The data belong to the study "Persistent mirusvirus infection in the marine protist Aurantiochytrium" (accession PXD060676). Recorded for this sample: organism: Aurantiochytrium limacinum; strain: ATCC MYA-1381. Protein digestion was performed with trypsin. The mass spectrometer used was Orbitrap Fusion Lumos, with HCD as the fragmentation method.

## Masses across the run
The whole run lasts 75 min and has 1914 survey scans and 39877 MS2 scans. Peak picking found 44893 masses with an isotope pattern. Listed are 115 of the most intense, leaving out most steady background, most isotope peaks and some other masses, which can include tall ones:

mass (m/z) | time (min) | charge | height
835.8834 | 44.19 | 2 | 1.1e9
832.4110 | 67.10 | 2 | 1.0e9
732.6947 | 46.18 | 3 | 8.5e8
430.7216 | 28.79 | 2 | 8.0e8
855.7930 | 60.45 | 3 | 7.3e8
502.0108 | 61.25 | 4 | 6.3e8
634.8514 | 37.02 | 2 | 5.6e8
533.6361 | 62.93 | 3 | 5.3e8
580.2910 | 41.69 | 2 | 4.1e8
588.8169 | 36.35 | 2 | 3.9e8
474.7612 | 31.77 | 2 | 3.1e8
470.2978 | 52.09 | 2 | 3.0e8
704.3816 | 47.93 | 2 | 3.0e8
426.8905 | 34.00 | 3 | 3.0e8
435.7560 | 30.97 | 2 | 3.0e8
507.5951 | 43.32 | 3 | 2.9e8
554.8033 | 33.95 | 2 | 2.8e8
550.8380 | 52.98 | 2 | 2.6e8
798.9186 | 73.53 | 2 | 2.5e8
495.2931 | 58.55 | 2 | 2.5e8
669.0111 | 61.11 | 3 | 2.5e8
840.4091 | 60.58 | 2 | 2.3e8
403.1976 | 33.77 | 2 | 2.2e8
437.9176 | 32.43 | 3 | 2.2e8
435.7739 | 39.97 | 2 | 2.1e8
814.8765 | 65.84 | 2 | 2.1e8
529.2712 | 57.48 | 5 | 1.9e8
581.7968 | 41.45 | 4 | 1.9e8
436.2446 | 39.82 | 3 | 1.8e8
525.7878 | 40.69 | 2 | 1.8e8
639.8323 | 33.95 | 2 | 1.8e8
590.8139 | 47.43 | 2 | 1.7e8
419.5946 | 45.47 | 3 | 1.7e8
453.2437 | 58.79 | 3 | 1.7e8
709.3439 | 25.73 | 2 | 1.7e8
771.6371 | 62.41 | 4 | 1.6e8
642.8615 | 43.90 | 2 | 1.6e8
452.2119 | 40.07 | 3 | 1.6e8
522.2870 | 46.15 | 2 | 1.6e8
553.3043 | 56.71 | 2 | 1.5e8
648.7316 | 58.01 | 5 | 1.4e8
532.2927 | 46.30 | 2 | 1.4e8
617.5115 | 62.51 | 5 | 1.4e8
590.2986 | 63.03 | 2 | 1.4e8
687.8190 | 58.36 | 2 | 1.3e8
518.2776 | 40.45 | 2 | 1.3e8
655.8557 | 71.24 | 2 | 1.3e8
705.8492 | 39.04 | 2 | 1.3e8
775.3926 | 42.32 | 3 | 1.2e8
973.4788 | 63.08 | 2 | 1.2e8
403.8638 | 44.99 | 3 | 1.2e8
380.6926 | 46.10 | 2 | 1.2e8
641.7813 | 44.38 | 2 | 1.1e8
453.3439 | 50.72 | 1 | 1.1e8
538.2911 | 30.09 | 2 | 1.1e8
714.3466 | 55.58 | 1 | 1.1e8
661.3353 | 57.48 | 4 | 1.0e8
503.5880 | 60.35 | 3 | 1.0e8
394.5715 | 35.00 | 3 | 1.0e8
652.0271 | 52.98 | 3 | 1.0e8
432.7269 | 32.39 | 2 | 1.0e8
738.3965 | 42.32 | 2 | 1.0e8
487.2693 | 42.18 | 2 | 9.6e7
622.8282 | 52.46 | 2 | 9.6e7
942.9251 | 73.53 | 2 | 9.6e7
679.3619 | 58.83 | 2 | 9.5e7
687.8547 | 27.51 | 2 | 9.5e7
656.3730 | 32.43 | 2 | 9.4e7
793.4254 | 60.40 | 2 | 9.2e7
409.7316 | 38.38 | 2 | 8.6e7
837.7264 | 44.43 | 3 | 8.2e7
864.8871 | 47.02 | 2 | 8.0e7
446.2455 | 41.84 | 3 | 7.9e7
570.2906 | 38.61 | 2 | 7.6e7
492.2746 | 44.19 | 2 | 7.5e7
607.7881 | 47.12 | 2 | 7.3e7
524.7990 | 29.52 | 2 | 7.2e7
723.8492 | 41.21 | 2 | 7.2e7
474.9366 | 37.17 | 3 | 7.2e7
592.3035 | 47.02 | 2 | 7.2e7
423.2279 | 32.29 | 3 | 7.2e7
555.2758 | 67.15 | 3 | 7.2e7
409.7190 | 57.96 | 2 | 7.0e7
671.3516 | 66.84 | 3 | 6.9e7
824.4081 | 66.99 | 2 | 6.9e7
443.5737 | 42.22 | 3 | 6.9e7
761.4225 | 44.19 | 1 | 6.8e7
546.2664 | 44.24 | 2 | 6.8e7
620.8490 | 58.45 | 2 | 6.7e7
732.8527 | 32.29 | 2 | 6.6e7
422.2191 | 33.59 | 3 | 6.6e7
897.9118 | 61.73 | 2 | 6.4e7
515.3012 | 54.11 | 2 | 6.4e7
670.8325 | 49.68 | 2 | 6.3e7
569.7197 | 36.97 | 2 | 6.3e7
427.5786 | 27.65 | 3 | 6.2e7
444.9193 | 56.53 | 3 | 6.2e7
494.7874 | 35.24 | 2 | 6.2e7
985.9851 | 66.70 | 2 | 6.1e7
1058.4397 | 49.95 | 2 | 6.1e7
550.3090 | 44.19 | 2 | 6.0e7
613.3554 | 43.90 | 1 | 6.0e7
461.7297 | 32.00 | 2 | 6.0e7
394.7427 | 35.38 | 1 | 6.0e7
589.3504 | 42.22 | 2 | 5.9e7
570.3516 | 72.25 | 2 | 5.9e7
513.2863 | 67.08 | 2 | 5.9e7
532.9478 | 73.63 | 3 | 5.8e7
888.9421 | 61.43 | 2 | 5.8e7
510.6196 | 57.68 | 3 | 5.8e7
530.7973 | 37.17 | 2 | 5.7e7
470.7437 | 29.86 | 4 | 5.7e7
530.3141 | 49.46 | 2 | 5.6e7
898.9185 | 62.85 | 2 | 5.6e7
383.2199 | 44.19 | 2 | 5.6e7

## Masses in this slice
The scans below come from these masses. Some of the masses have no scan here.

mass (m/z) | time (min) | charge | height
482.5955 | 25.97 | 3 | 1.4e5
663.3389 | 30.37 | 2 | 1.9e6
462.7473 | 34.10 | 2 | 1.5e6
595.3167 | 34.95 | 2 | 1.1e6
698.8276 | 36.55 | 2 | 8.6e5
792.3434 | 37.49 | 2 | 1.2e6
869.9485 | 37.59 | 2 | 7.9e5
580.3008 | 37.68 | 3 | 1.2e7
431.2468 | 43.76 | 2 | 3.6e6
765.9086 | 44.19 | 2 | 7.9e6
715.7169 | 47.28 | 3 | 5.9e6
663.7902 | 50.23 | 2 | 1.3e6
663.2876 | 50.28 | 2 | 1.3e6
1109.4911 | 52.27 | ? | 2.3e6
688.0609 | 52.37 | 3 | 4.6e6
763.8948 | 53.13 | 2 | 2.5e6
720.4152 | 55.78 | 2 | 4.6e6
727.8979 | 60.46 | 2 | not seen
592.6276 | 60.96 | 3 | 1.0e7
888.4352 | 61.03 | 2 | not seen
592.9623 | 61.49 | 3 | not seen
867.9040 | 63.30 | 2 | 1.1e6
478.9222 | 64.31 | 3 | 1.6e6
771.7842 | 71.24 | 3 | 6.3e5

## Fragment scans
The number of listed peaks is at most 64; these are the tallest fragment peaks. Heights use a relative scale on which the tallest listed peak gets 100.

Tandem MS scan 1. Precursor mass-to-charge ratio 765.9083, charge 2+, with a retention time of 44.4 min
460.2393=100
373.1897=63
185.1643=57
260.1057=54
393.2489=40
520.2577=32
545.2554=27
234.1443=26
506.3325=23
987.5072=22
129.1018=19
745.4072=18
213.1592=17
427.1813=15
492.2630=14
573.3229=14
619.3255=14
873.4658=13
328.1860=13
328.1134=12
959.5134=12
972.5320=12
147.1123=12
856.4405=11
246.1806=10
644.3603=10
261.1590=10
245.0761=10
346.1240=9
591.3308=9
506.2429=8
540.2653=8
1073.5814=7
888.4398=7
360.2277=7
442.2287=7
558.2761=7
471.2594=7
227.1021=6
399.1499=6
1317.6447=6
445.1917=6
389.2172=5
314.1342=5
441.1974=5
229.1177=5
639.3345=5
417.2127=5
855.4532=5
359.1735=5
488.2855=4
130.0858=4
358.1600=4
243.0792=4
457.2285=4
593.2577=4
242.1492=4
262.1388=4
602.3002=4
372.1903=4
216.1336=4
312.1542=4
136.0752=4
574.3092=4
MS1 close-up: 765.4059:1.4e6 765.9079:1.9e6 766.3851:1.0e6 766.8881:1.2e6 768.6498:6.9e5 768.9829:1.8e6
Best hit: VIDETVQTALPESK as its M+1 isotope
Match confidence: 0.99
Labelled peaks: 147.1123 [y1] | 234.1443 [y2] | 460.2393 [y4] | 573.3229 [y5] | 644.3603 [y6] | 745.4072 [y7] | 873.4658 [y8] | 972.5320 [y9] | 1073.5814 [y10] | 1317.6447 [y12] | 213.1592 [b2] | 328.1860 [b3] | 457.2285 [b4] | 558.2761 [b5] | 129.1018 [y1-18] | 130.0858 [y1-17] | 216.1336 [y2-18] | 442.2287 [y4-18] | 855.4532 [y8-18] | 856.4405 [y8-17] | 540.2653 [b5-18] | 639.3345 [b6-18] | 185.1643 [a2] | 227.1021 [int. PE] | 229.1177 [int. ID] | 245.0761 [int. DE] | 314.1342 [int. PES] | 328.1134 [int. DET-18] | 346.1240 [int. DET] | 358.1600 [int. IDE] | 445.1917 [int. DETV]

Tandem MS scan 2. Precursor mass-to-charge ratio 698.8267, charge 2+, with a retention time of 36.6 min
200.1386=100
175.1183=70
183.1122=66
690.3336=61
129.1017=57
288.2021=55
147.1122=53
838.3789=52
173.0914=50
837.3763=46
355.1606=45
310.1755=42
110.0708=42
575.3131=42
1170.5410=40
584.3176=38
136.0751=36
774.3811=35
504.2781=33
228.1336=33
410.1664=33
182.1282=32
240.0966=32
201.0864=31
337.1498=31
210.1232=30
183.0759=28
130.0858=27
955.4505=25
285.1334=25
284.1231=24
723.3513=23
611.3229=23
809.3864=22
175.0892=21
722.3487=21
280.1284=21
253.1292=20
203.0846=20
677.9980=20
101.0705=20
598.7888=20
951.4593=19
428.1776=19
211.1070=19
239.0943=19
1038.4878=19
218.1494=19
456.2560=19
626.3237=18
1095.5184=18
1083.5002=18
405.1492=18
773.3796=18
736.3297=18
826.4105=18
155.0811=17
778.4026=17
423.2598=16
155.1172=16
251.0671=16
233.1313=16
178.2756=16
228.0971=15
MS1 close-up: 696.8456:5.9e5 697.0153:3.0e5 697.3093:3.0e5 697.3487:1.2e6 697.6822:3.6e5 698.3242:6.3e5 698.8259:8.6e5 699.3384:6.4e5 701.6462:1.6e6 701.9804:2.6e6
Best hit: EATGSLDM(ox)ASEIR as its M+1 isotope
Match confidence: 0.99
Labelled peaks: 175.1183 [y1] | 288.2021 [y2] | 504.2781 [y4] | 575.3131 [y5] | 722.3487 [y6] | 837.3763 [y7] | 201.0864 [b2] | 773.3796 [y7-64] | 183.0759 [b2-18] | 284.1231 [b3-18] | 428.1776 [b5-18] | 173.0914 [a2] | 723.3513 [y6 13C] | 774.3811 [y7-64 13C] | 838.3789 [y7 13C]

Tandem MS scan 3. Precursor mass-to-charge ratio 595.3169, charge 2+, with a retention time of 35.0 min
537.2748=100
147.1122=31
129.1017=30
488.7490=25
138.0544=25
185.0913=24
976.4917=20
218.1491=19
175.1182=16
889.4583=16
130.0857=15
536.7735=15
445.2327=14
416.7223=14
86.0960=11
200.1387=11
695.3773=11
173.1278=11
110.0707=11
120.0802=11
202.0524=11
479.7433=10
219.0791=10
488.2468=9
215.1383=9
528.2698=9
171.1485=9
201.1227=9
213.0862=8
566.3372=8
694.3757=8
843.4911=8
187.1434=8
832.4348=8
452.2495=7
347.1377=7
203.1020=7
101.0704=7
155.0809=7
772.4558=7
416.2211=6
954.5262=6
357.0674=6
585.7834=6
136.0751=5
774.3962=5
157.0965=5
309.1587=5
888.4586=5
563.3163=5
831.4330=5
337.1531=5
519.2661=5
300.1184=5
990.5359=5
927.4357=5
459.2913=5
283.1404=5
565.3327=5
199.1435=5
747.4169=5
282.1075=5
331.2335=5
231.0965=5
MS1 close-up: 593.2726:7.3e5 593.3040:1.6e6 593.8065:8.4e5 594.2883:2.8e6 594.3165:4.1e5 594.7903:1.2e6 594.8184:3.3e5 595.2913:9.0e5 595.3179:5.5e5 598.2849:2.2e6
Best hit: AM(ox)QAQ(deam)AIQLAK
Match confidence: 0.95
Labelled peaks: 147.1122 [y1] | 218.1491 [y2] | 331.2335 [y3] | 459.2913 [y4] | 772.4558 [y7] | 843.4911 [y8] | 219.0791 [b2] | 347.1377 [b3] | 129.1017 [y1-18] | 130.0857 [y1-17] | 200.1387 [y2-18] | 201.1227 [y2-17] | 954.5262 [y9-17] | 155.0809 [b2-64] | 283.1404 [b3-64] | 563.3163 [p-64^2] | 86.0960 [immonium L/I] | 101.0704 [immonium Q]

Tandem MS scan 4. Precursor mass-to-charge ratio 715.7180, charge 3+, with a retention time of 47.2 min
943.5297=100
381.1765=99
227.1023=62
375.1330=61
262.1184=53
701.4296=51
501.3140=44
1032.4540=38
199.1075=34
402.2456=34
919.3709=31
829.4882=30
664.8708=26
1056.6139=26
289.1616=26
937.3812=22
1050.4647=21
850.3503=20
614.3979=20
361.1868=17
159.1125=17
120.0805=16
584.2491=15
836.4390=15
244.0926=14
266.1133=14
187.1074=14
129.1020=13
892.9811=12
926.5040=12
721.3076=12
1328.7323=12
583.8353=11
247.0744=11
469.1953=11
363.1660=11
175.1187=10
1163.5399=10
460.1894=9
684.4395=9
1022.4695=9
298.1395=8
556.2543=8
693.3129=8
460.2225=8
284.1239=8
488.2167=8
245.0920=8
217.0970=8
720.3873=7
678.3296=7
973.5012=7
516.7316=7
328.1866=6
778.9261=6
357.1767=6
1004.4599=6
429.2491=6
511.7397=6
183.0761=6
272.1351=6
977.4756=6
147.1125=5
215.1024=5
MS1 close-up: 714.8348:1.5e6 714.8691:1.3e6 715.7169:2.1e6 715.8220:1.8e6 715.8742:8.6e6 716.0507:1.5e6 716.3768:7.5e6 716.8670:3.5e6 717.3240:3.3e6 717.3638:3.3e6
Best hit: unidentified

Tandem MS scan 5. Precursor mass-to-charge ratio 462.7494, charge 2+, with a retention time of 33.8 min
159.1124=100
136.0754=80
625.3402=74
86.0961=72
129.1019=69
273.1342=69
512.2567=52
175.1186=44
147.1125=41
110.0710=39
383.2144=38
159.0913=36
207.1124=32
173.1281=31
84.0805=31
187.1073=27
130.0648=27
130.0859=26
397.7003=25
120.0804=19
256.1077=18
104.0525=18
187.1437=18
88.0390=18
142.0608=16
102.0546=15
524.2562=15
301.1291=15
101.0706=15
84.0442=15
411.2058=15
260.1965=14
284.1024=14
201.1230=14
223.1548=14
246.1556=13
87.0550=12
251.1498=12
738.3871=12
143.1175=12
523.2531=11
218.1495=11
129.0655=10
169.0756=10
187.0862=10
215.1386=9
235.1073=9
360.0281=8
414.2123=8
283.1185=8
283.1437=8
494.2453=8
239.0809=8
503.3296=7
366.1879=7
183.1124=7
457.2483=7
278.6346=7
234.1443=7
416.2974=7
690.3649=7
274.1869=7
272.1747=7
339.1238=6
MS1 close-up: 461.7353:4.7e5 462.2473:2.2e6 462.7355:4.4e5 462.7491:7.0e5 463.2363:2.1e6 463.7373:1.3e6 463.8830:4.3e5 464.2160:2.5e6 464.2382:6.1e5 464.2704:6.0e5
Best hit: SVTISSMAK as its M+1 isotope
Match confidence: 0.50
Not ruled out: anything else (0.50)
Labelled peaks: 147.1125 [y1] | 218.1495 [y2] | 523.2531 [y5] | 187.1073 [b2] | 129.1019 [y1-18] | 130.0859 [y1-17] | 201.1230 [y2-17] | 159.1124 [a2] | 84.0805 [immonium K-17] | 86.0961 [immonium L/I] | 104.0525 [immonium M] | 524.2562 [y5 13C]

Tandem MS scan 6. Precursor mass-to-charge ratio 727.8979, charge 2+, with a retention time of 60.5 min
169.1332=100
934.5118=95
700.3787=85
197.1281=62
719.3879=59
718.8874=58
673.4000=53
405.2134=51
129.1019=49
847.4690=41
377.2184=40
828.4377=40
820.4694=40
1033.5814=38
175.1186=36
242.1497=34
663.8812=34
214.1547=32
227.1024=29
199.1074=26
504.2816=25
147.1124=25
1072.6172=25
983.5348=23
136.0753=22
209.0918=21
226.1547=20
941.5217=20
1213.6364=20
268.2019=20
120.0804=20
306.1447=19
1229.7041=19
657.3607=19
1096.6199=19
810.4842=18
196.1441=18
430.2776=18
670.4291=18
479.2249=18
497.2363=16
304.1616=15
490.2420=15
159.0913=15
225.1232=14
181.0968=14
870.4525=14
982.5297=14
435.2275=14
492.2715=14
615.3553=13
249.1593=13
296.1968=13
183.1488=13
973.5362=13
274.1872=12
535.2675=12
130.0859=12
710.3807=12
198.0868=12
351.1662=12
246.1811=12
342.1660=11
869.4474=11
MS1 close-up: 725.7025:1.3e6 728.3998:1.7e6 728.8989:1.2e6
Best hit: QLGSQIQPLWER
Match confidence: 0.90
Labelled peaks: 175.1186 [y1] | 304.1616 [y2] | 490.2420 [y3] | 700.3787 [y5] | 828.4377 [y6] | 941.5217 [y7] | 1213.6364 [y10] | 242.1497 [b2] | 225.1232 [b2-17] | 497.2363 [b5-17] | 214.1547 [a2] | 718.8874 [p-18^2] | 159.0913 [immonium W] | 719.3879 [p-18^2 13C]

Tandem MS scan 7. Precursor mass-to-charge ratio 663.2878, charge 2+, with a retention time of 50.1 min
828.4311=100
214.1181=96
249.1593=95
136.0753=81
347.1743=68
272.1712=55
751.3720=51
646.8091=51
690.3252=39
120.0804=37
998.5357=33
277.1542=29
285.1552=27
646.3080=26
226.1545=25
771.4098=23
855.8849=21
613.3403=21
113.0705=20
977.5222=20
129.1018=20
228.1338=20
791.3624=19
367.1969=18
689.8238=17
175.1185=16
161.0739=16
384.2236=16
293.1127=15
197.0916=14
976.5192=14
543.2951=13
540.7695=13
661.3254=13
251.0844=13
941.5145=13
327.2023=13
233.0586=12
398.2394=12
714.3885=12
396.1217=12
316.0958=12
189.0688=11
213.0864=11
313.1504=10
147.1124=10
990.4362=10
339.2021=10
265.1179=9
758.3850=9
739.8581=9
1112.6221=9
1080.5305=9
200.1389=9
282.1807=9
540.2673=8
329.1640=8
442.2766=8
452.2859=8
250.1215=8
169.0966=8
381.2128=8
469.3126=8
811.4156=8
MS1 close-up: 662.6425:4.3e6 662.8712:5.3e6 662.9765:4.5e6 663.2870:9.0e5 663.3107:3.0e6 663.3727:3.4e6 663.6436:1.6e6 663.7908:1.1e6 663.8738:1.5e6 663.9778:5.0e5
Best hit: GMFCETNPVPCK
Match confidence: 0.90
Labelled peaks: 147.1124 [y1] | 250.1215 [y2] | 347.1743 [y3] | 543.2951 [y5] | 758.3850 [y7] | 990.4362 [y9] | 189.0688 [b2] | 129.1018 [y1-18] | 329.1640 [y3-18] | 161.0739 [a2] | 120.0804 [immonium F]

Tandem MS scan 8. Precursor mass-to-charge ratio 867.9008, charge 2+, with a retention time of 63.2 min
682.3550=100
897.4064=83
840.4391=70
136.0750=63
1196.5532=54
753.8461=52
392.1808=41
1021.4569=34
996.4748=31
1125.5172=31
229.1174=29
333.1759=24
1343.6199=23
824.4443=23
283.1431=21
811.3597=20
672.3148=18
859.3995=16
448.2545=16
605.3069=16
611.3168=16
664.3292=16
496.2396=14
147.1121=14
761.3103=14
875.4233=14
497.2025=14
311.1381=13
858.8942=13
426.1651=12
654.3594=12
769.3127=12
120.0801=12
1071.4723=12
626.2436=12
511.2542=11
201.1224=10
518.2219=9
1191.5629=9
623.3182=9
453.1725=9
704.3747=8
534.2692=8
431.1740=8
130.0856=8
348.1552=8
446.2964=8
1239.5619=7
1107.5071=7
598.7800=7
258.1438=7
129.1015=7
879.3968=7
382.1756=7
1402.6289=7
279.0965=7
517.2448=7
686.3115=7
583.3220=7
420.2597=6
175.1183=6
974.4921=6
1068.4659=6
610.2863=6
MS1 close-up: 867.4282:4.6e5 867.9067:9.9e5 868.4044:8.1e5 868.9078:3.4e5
Best hit: IDYFAEVPNPAYGEK, carrying a sodium ion in place of a proton (+21.982 Da) at an undetermined site
Match confidence: 0.90
Labelled peaks: 147.1121 [y1] | 333.1759 [y3] | 496.2396 [y4] | 664.3292 [y6] | 875.4233 [y8] | 974.4921 [y9] | 1125.5172 [y10] | 1196.5532 [y11] | 598.7800 [y11^2] | 1343.6199 [y12] | 672.3148 [y12^2] | 753.8461 [y13^2] | 811.3597 [y14^2] | 229.1174 [b2] | 392.1808 [b3] | 610.2863 [b5] | 761.3103 [b6] | 1071.4723 [b9] | 1239.5619 [b11] | 1402.6289 [b12] | 129.1015 [y1-18] | 130.0856 [y1-17] | 258.1438 [y2-18] | 1107.5071 [y10-18] | 201.1224 [a2] | 858.8942 [p-18^2] | 279.0965 [int. DY] | 283.1431 [int. YF-28] | 311.1381 [int. YF] | 348.1552 [int. E(na)VP] | 382.1756 [int. YFA] | 426.1651 [int. DYF] | 497.2025 [int. DYFA] | 518.2219 [int. PAYGE] | 120.0801 [immonium F] | 136.0750 [immonium Y] | 859.3995 [p-18^2 13C]

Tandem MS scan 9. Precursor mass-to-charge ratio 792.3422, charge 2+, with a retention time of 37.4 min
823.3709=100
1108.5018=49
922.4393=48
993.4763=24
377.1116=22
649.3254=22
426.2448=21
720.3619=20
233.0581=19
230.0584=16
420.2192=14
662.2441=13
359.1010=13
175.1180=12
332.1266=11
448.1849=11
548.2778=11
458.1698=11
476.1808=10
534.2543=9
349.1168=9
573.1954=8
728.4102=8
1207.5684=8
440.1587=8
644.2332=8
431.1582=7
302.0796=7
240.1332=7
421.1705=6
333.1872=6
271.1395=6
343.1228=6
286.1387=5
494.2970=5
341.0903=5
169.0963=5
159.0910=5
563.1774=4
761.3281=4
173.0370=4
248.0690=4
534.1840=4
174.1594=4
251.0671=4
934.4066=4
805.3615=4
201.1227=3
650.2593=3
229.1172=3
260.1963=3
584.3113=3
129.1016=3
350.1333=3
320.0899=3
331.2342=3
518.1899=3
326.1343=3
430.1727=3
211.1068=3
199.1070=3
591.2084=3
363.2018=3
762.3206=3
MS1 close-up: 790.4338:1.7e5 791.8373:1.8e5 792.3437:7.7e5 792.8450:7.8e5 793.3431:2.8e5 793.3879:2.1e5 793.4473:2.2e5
Best hit: GSCEVDAVCATQSGTR
Match confidence: 0.99
Labelled peaks: 175.1180 [y1] | 333.1872 [y3] | 420.2192 [y4] | 548.2778 [y5] | 649.3254 [y6] | 720.3619 [y7] | 823.3709 [y8] | 922.4393 [y9] | 993.4763 [y10] | 1108.5018 [y11] | 1207.5684 [y12] | 248.0690 [b3] | 377.1116 [b4] | 476.1808 [b5] | 591.2084 [b6] | 662.2441 [b7] | 805.3615 [y8-18] | 230.0584 [b3-18] | 359.1010 [b4-18] | 458.1698 [b5-18] | 573.1954 [b6-18] | 644.2332 [b7-18] | 349.1168 [a4] | 448.1849 [a5] | 201.1227 [int. EV-28] | 211.1068 [int. EV-18] | 229.1172 [int. EV] | 233.0581 [int. CE] | 286.1387 [int. VDA] | 302.0796 [int. SCE-18] | 320.0899 [int. SCE] | 332.1266 [int. CEV]

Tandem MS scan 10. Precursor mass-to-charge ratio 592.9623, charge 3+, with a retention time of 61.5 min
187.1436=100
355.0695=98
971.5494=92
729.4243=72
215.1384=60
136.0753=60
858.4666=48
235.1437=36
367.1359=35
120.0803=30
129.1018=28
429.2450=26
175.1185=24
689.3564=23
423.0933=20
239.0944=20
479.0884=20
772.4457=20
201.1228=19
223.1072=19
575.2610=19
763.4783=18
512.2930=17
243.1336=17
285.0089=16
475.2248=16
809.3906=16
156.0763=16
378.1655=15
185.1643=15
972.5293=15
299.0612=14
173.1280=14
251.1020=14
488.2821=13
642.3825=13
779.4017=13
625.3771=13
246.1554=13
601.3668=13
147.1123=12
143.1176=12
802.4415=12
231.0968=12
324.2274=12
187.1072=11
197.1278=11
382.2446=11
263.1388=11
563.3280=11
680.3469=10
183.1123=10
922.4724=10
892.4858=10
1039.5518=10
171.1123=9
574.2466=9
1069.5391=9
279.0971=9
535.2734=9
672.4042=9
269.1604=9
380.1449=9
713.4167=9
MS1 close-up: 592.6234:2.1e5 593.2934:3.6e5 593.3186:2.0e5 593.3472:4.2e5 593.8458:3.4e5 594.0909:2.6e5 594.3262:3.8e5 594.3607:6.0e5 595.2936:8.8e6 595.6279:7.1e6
Best hit: VYDVTEFLENHPGGAK as its M+1 isotope
Match confidence: 0.95
Labelled peaks: 147.1123 [y1] | 429.2450 [y5] | 680.3469 [y7] | 809.3906 [y8] | 922.4724 [y9] | 1069.5391 [y10] | 535.2734 [y10^2] | 263.1388 [b2] | 378.1655 [b3] | 129.1018 [y1-18] | 201.1228 [y2-17] | 235.1437 [a2] | 120.0803 [immonium F] | 136.0753 [immonium Y]

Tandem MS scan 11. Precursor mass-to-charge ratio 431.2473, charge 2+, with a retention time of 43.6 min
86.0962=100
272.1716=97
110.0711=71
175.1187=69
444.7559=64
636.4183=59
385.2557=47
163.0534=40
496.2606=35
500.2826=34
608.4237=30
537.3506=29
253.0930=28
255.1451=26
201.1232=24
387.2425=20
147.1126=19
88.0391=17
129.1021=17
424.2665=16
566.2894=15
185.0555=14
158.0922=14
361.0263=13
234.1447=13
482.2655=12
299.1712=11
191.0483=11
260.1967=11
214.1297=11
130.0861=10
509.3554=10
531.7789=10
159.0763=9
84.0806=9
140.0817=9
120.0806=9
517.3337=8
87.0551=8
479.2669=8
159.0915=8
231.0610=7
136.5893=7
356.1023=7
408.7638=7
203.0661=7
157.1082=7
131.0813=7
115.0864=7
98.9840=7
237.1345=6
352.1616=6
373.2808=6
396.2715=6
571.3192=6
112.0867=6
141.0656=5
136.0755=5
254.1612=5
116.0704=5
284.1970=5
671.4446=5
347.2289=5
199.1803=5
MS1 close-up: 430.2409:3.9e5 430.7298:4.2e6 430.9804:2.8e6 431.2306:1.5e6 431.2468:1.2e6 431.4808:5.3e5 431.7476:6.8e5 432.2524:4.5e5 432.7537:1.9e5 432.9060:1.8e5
Best hit: SCNALLLK
Match confidence: 0.90
Labelled peaks: 147.1126 [y1] | 260.1967 [y2] | 373.2808 [y3] | 671.4446 [y6] | 191.0483 [b2] | 129.1021 [y1-18] | 130.0861 [y1-17] | 163.0534 [a2] | 84.0806 [immonium K-17] | 86.0962 [immonium L/I] | 87.0551 [immonium N]

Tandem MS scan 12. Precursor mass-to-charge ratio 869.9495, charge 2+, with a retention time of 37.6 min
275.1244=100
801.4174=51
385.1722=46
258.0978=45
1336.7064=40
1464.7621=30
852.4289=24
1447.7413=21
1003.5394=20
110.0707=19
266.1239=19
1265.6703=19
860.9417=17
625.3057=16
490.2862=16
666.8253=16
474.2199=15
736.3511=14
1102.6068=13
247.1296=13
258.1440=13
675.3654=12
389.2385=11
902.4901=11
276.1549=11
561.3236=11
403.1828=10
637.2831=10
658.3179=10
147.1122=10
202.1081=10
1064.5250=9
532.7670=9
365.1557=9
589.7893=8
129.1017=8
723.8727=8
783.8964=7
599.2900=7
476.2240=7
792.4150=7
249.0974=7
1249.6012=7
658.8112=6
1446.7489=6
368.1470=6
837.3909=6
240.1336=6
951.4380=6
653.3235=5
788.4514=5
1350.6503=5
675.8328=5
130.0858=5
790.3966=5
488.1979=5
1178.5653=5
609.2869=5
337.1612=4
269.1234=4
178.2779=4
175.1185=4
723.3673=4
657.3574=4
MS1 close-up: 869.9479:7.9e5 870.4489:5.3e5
Best hit: HHQAYVTNLNATLEK
Match confidence: 0.99
Labelled peaks: 147.1122 [y1] | 276.1549 [y2] | 389.2385 [y3] | 490.2862 [y4] | 561.3236 [y5] | 675.3654 [y6] | 788.4514 [y7] | 902.4901 [y8] | 1003.5394 [y9] | 1102.6068 [y10] | 1265.6703 [y11] | 1336.7064 [y12] | 1464.7621 [y13] | 801.4174 [y14^2] | 275.1244 [b2] | 403.1828 [b3] | 474.2199 [b4] | 637.2831 [b5] | 736.3511 [b6] | 837.3909 [b7] | 951.4380 [b8] | 476.2240 [b8^2] | 1064.5250 [b9] | 532.7670 [b9^2] | 1178.5653 [b10] | 589.7893 [b10^2] | 1249.6012 [b11] | 625.3057 [b11^2] | 1350.6503 [b12] | 675.8328 [b12^2] | 129.1017 [y1-18] | 130.0858 [y1-17] | 258.1440 [y2-18] | 657.3574 [y6-18] | 1446.7489 [y13-18] | 1447.7413 [y13-17] | 792.4150 [y14-18^2] | 385.1722 [b3-18] | 666.8253 [b12-18^2] | 723.3673 [b13-18^2] | 247.1296 [a2] | 609.2869 [a5] | 860.9417 [p-18^2] | 266.1239 [int. HQ] | 337.1612 [int. HQA] | 110.0707 [immonium H]

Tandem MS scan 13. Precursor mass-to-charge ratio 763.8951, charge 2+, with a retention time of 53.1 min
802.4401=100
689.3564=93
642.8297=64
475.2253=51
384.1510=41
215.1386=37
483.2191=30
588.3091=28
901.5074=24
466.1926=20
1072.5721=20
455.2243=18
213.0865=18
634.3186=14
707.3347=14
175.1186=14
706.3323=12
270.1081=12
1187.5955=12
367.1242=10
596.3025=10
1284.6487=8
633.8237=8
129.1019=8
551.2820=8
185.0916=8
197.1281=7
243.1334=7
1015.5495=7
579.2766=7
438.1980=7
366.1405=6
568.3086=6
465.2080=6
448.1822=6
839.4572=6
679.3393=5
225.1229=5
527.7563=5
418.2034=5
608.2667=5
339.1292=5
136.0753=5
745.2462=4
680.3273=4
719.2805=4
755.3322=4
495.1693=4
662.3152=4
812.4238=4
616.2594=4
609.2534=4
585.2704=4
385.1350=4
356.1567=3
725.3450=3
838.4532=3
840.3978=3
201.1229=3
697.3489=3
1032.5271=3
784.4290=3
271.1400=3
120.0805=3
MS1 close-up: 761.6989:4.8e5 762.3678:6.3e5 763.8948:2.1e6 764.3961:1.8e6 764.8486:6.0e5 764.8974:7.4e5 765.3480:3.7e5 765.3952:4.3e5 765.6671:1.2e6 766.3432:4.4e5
Best hit: ELPDGNVITIGNER
Match confidence: 0.99
Labelled peaks: 175.1186 [y1] | 418.2034 [y3] | 475.2253 [y4] | 588.3091 [y5] | 689.3564 [y6] | 802.4401 [y7] | 901.5074 [y8] | 1015.5495 [y9] | 1072.5721 [y10] | 1187.5955 [y11] | 1284.6487 [y12] | 642.8297 [y12^2] | 243.1334 [b2] | 725.3450 [b7] | 784.4290 [y7-18] | 633.8237 [y12-18^2] | 634.3186 [y12-17^2] | 225.1229 [b2-18] | 608.2667 [b6-18] | 609.2534 [b6-17] | 707.3347 [b7-18] | 215.1386 [a2] | 697.3489 [a7] | 185.0916 [int. PD-28] | 213.0865 [int. PD] | 270.1081 [int. PDG] | 271.1400 [int. GNV] | 384.1510 [int. PDGN] | 483.2191 [int. PDGNV] | 596.3025 [int. PDGNVI]

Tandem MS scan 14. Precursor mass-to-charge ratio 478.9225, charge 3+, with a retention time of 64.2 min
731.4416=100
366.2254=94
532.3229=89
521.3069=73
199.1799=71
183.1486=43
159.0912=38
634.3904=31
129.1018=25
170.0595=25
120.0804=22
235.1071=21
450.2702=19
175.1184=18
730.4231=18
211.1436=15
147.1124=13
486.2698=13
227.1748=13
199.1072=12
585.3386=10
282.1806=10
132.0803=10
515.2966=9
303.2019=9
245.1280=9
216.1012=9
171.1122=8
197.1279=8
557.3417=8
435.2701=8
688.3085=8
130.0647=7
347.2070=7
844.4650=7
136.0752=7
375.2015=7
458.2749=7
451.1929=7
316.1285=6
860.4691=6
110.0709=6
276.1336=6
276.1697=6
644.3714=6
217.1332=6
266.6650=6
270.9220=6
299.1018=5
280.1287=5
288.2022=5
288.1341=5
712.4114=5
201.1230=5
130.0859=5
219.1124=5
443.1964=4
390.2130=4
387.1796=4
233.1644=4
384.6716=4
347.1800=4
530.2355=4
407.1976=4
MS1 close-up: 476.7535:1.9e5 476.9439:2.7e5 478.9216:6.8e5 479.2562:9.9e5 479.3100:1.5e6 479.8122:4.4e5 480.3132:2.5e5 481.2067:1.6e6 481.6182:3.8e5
Best hit: WEFKNPTPFLR
Match confidence: 0.99
Labelled peaks: 175.1184 [y1] | 288.2022 [y2] | 435.2701 [y3] | 532.3229 [y4] | 266.6650 [y4^2] | 730.4231 [y6] | 844.4650 [y7] | 316.1285 [b2] | 515.2966 [y4-17] | 712.4114 [y6-18] | 688.3085 [b5-17] | 288.1341 [a2] | 390.2130 [int. FKN] | 120.0804 [immonium F] | 159.0912 [immonium W]

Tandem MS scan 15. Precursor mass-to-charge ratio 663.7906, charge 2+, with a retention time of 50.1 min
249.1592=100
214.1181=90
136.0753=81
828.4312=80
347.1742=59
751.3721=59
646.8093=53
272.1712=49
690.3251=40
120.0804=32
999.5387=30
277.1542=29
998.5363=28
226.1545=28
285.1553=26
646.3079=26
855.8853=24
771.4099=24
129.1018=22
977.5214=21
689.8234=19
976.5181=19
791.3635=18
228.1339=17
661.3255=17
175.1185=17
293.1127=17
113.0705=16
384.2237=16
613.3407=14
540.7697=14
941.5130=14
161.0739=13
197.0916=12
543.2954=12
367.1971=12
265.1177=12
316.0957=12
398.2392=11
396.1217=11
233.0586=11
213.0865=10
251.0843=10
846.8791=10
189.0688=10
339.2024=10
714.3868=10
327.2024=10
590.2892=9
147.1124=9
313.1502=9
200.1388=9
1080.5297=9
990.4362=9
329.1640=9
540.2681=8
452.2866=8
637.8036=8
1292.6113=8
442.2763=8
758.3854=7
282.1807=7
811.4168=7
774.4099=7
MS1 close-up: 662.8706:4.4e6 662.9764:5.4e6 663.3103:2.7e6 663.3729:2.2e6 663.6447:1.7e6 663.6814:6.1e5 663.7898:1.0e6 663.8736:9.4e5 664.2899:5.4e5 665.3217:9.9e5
Best hit: GMFCETNPVPCK as its M+1 isotope
Match confidence: 0.85
Not ruled out: anything else (0.15)
Labelled peaks: 147.1124 [y1] | 347.1742 [y3] | 543.2954 [y5] | 758.3854 [y7] | 990.4362 [y9] | 189.0688 [b2] | 129.1018 [y1-18] | 329.1640 [y3-18] | 161.0739 [a2] | 120.0804 [immonium F]

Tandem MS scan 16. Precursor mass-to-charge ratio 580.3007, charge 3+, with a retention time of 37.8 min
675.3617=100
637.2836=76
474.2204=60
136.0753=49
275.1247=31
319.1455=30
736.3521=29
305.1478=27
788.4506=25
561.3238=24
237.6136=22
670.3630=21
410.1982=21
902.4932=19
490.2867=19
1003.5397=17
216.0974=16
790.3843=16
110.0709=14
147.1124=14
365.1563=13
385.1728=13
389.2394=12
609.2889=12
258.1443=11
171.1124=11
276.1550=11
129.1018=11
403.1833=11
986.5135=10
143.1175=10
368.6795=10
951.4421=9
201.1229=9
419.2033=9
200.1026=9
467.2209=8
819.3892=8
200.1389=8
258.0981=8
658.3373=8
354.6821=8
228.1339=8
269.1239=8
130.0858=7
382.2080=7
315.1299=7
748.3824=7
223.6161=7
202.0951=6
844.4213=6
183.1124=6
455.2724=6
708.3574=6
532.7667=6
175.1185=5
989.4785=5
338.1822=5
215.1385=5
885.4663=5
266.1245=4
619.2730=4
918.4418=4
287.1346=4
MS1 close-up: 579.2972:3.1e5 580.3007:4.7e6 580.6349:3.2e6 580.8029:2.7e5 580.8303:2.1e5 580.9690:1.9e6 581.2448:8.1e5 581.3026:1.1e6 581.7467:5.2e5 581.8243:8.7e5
The same neutral mass as scan 12, in a different charge state and at about the same time. Recurring here: that scan's y2, y3, y4, y5, y6, y7, y8 and y9.
Best hit: HHQAYVTNLNATLEK
Match confidence: 0.99
Labelled peaks: 147.1124 [y1] | 276.1550 [y2] | 389.2394 [y3] | 490.2867 [y4] | 561.3238 [y5] | 675.3617 [y6] | 788.4506 [y7] | 902.4932 [y8] | 1003.5397 [y9] | 275.1247 [b2] | 403.1833 [b3] | 202.0951 [b3^2] | 474.2204 [b4] | 237.6136 [b4^2] | 637.2836 [b5] | 319.1455 [b5^2] | 736.3521 [b6] | 368.6795 [b6^2] | 419.2033 [b7^2] | 951.4421 [b8] | 532.7667 [b9^2] | 129.1018 [y1-18] | 130.0858 [y1-17] | 258.1443 [y2-18] | 658.3373 [y6-17] | 885.4663 [y8-17] | 986.5135 [y9-17] | 385.1728 [b3-18] | 619.2730 [b5-18] | 819.3892 [b7-18] | 410.1982 [b7-18^2] | 467.2209 [b8-18^2] | 609.2889 [a5] | 708.3574 [a6] | 183.1124 [int. VT-18] | 200.1026 [int. QA] | 200.1389 [int. NL-28] | 201.1229 [int. VT] | 215.1385 [int. TL] | 216.0974 [int. TN] | 228.1339 [int. NL] | 266.1245 [int. HQ] | 269.1239 [int. NAT-18] | 287.1346 [int. NAT] | 110.0709 [immonium H] | 136.0753 [immonium Y]

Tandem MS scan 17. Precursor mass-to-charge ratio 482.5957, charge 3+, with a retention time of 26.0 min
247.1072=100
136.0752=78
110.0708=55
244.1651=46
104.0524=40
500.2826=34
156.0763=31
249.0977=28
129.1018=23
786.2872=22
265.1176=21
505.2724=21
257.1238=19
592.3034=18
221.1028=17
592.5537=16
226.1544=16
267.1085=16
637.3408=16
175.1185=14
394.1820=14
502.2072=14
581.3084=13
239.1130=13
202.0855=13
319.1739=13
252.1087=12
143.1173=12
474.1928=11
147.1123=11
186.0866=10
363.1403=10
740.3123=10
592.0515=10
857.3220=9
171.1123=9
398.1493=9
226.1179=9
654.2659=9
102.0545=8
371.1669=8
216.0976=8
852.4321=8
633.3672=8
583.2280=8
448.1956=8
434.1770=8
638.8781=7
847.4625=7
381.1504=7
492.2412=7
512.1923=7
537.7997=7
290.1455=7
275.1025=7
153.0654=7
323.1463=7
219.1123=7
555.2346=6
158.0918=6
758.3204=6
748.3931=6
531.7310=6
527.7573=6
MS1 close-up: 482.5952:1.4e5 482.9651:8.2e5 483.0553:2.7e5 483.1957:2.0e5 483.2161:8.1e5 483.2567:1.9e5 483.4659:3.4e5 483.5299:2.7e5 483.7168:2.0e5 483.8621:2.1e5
Best hit: QGVSGAVVDKGSVSR
Match confidence: 0.90
Labelled peaks: 175.1185 [y1] | 505.2724 [y5] | 633.3672 [y6] | 748.3931 [y7] | 847.4625 [y8] | 537.7997 [y11^2] | 581.3084 [y12^2] | 186.0866 [b2] | 500.2826 [y10-18^2] | 158.0918 [a2]

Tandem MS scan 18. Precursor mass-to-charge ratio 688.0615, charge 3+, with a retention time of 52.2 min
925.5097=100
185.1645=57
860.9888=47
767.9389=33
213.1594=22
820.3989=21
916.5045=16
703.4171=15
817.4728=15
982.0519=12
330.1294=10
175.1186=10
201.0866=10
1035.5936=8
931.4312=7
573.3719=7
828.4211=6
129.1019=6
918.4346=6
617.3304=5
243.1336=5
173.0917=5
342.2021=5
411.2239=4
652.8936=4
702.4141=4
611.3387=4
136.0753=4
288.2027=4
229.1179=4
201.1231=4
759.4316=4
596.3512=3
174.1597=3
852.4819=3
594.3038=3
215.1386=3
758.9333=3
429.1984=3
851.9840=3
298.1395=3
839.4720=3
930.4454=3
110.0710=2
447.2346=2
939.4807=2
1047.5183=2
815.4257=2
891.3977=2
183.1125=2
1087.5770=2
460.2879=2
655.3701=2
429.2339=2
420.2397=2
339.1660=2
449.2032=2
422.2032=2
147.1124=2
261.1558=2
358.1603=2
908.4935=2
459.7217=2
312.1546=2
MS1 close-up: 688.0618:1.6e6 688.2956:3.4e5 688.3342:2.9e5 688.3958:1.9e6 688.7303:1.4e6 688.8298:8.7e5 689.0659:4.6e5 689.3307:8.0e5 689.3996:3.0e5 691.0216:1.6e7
Best hit: no reliable match

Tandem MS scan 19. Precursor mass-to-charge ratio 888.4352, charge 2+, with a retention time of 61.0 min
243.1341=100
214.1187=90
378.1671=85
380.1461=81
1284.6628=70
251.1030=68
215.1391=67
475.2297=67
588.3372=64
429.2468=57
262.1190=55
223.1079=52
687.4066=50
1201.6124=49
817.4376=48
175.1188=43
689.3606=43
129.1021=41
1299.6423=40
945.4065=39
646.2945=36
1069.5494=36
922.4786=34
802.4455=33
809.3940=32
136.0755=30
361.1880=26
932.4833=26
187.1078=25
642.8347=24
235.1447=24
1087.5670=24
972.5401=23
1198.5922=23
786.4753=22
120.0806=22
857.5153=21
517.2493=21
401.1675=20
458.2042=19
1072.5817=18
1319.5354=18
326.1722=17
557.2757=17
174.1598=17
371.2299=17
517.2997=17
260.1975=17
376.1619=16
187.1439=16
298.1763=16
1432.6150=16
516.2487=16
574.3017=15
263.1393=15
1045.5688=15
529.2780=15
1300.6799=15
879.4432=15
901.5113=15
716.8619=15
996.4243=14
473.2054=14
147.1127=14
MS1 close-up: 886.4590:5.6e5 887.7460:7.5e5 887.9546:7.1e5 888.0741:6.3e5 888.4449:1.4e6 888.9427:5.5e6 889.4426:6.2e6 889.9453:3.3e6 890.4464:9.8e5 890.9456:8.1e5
Best hit: VYDVTEFLENHPGGAK
Match confidence: 0.99
Labelled peaks: 147.1127 [y1] | 429.2468 [y5] | 809.3940 [y8] | 922.4786 [y9] | 1069.5494 [y10] | 1198.5922 [y11] | 1299.6423 [y12] | 263.1393 [b2] | 378.1671 [b3] | 129.1021 [y1-18] | 235.1447 [a2] | 879.4432 [p-18^2] | 120.0806 [immonium F] | 136.0755 [immonium Y]

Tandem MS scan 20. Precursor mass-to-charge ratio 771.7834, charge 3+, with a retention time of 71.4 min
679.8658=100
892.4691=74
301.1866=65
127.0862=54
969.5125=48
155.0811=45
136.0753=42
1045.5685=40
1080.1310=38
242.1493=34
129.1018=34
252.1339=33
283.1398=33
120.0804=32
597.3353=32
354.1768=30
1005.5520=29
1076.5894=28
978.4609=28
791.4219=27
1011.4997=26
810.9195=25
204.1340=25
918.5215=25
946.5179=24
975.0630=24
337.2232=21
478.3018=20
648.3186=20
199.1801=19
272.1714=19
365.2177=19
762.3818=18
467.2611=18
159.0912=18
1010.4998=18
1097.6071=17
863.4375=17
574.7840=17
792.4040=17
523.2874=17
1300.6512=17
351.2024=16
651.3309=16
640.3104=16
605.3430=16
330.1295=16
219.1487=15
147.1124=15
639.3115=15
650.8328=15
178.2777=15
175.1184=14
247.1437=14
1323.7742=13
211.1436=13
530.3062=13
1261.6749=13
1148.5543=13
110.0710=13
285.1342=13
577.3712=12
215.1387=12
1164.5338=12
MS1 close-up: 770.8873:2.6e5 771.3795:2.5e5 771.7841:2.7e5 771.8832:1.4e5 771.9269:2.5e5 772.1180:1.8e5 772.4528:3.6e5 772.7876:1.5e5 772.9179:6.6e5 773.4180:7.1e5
Best hit: GPPILVRD(me)GAILKPFQPAQPGK
Match confidence: 0.50
Not ruled out: GPPILVR(me)DGAILKPFQPAQPGK (0.35); anything else (0.15)
Labelled peaks (top candidate): 147.1124 [y1] | 204.1340 [y2] | 301.1866 [y3] | 597.3353 [y6] | 969.5125 [y9] | 1097.6071 [y10] | 1323.7742 [y12] | 918.5215 [y17^2] | 975.0630 [y18^2] | 1080.1310 [y20^2] | 155.0811 [b2] | 252.1339 [b3] | 365.2177 [b4] | 478.3018 [b5] | 577.3712 [b6] | 129.1018 [y1-18] | 127.0862 [a2] | 337.2232 [a4] | 242.1493 [int. GAI] | 283.1398 [int. QPG] | 354.1768 [int. AQPG] | 120.0804 [immonium F]

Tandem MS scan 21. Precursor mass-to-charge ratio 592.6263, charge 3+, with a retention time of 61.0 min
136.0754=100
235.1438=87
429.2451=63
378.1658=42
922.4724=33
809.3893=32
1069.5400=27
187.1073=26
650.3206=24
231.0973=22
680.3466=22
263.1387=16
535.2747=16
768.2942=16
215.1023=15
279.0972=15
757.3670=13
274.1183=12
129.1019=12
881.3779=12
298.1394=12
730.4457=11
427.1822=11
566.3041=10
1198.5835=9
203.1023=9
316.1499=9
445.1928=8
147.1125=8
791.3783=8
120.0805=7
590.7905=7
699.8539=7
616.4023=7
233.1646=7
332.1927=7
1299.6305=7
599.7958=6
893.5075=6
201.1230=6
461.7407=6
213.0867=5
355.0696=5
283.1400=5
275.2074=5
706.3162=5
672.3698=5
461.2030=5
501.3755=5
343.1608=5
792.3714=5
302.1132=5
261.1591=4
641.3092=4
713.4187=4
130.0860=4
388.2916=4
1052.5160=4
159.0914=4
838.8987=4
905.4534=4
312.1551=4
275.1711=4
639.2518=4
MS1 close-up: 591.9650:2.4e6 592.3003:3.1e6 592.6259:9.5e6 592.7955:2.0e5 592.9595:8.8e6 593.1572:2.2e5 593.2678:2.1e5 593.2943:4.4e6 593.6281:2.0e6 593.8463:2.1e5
Same neutral mass as scan 19, in a different charge state and at about the same time. The peaks in common include scan 19's b3, y1, y5, y8, y9, y10, y11 and y12.
Best hit: VYDVTEFLENHPGGAK
Match confidence: 0.99
Labelled peaks: 147.1125 [y1] | 275.1711 [y3] | 332.1927 [y4] | 429.2451 [y5] | 566.3041 [y6] | 680.3466 [y7] | 809.3893 [y8] | 922.4724 [y9] | 461.7407 [y9^2] | 1069.5400 [y10] | 535.2747 [y10^2] | 1198.5835 [y11] | 599.7958 [y11^2] | 1299.6305 [y12] | 650.3206 [y12^2] | 699.8539 [y13^2] | 757.3670 [y14^2] | 838.8987 [y15^2] | 263.1387 [b2] | 378.1658 [b3] | 129.1019 [y1-18] | 130.0860 [y1-17] | 201.1230 [y2-17] | 791.3783 [y8-18] | 905.4534 [y9-17] | 1052.5160 [y10-17] | 590.7905 [y11-18^2] | 641.3092 [y12-18^2] | 235.1438 [a2] | 187.1073 [int. DV-28] | 203.1023 [int. TE-28] | 213.0867 [int. TE-18] | 215.1023 [int. DV] | 231.0973 [int. TE] | 233.1646 [int. FL-28] | 261.1591 [int. FL] | 279.0972 [int. YD] | 283.1400 [int. PGGA] | 298.1394 [int. DVT-18] | 316.1499 [int. DVT] | 445.1928 [int. DVTE] | 120.0805 [immonium F] | 136.0754 [immonium Y]

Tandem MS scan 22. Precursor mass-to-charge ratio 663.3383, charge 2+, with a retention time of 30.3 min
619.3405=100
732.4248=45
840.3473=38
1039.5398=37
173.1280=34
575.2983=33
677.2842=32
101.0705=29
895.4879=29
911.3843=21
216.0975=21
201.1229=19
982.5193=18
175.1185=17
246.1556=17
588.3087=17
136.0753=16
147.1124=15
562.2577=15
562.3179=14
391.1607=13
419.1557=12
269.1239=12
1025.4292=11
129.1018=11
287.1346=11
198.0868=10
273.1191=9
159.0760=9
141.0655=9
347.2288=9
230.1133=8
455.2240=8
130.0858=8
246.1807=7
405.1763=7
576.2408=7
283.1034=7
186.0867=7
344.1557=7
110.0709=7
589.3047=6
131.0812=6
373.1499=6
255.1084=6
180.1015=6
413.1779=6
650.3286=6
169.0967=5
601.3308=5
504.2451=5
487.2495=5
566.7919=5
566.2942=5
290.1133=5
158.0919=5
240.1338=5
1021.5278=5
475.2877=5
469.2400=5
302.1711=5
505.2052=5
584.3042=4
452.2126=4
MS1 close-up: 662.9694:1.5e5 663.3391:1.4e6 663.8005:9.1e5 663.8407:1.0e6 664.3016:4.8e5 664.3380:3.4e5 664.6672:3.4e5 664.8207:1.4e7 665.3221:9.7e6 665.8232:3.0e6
Best hit: ASQGSYIGSQTVK
Match confidence: 0.99
Labelled peaks: 147.1124 [y1] | 246.1807 [y2] | 347.2288 [y3] | 475.2877 [y4] | 562.3179 [y5] | 619.3405 [y6] | 732.4248 [y7] | 895.4879 [y8] | 982.5193 [y9] | 1039.5398 [y10] | 584.3042 [y11^2] | 159.0760 [b2] | 287.1346 [b3] | 344.1557 [b4] | 129.1018 [y1-18] | 130.0858 [y1-17] | 601.3308 [y6-18] | 1021.5278 [y10-18] | 575.2983 [y11-18^2] | 141.0655 [b2-18] | 269.1239 [b3-18] | 413.1779 [b5-18] | 576.2408 [b6-18] | 131.0812 [a2] | 158.0919 [int. QG-28] | 173.1280 [int. TV-28] | 186.0867 [int. QG] | 198.0868 [int. SQ-18] | 201.1229 [int. TV] | 216.0975 [int. SQ] | 230.1133 [int. QT] | 255.1084 [int. SQG-18] | 273.1191 [int. SQG] | 101.0705 [immonium Q] | 136.0753 [immonium Y]

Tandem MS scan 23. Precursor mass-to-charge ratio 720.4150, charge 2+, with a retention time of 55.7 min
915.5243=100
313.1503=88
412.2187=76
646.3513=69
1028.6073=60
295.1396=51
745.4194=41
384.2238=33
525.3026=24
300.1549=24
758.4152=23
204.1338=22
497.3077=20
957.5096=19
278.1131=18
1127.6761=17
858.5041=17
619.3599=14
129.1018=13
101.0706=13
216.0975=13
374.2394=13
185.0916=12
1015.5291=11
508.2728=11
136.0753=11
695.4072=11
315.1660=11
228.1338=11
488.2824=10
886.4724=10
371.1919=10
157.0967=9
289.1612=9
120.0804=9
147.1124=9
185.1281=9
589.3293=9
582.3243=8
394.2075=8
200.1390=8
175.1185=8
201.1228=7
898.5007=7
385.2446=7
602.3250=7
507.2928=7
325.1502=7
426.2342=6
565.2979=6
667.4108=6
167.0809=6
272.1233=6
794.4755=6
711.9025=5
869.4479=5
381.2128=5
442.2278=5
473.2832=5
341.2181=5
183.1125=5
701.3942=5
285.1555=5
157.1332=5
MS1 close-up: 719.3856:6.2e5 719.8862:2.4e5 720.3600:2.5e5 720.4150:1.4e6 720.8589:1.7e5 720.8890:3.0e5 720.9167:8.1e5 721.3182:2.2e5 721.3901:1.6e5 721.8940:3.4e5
Best hit: PSQVLGLVGTNGIGK
Match confidence: 0.99
Labelled peaks: 147.1124 [y1] | 204.1338 [y2] | 374.2394 [y4] | 488.2824 [y5] | 589.3293 [y6] | 646.3513 [y7] | 745.4194 [y8] | 858.5041 [y9] | 915.5243 [y10] | 1028.6073 [y11] | 1127.6761 [y12] | 185.0916 [b2] | 313.1503 [b3] | 412.2187 [b4] | 525.3026 [b5] | 582.3243 [b6] | 695.4072 [b7] | 794.4755 [b8] | 129.1018 [y1-18] | 315.1660 [y7-17^2] | 898.5007 [y10-17] | 619.3599 [y13-18^2] | 167.0809 [b2-18] | 295.1396 [b3-18] | 394.2075 [b4-18] | 507.2928 [b5-18] | 508.2728 [b5-17] | 565.2979 [b6-17] | 157.0967 [a2] | 285.1555 [a3] | 384.2238 [a4] | 497.3077 [a5] | 667.4108 [a7] | 711.9025 [p-17^2] | 200.1390 [int. QV-28] | 216.0975 [int. SQ] | 228.1338 [int. QV] | 341.2181 [int. QVL] | 101.0706 [immonium Q]

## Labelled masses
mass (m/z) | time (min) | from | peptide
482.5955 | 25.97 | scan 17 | QGVSGAVVDKGSVSR
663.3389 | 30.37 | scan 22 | ASQGSYIGSQTVK
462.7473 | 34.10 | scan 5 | SVTISSMAK as its M+1 isotope (only a guess)
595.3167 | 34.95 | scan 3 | AM(ox)QAQ(deam)AIQLAK
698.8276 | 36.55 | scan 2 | EATGSLDM(ox)ASEIR as its M+1 isotope
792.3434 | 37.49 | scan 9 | GSCEVDAVCATQSGTR
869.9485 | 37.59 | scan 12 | HHQAYVTNLNATLEK
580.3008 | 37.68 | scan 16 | HHQAYVTNLNATLEK
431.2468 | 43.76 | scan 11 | SCNALLLK
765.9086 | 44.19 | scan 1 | VIDETVQTALPESK as its M+1 isotope
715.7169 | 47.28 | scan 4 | unassigned
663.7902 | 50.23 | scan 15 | GMFCETNPVPCK as its M+1 isotope
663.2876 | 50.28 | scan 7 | GMFCETNPVPCK
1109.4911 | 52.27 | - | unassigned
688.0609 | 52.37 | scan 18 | unassigned
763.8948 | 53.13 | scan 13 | ELPDGNVITIGNER
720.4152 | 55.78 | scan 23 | PSQVLGLVGTNGIGK
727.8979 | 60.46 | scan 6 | QLGSQIQPLWER
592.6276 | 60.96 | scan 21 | VYDVTEFLENHPGGAK
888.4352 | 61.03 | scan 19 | VYDVTEFLENHPGGAK
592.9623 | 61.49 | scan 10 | VYDVTEFLENHPGGAK as its M+1 isotope
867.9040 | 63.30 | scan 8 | IDYFAEVPNPAYGEK + a sodium ion in place of a proton (+21.982 Da) (site open)
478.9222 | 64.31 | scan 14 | WEFKNPTPFLR
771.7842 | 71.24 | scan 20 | GPPILVRD(me)GAILKPFQPAQPGK (site uncertain)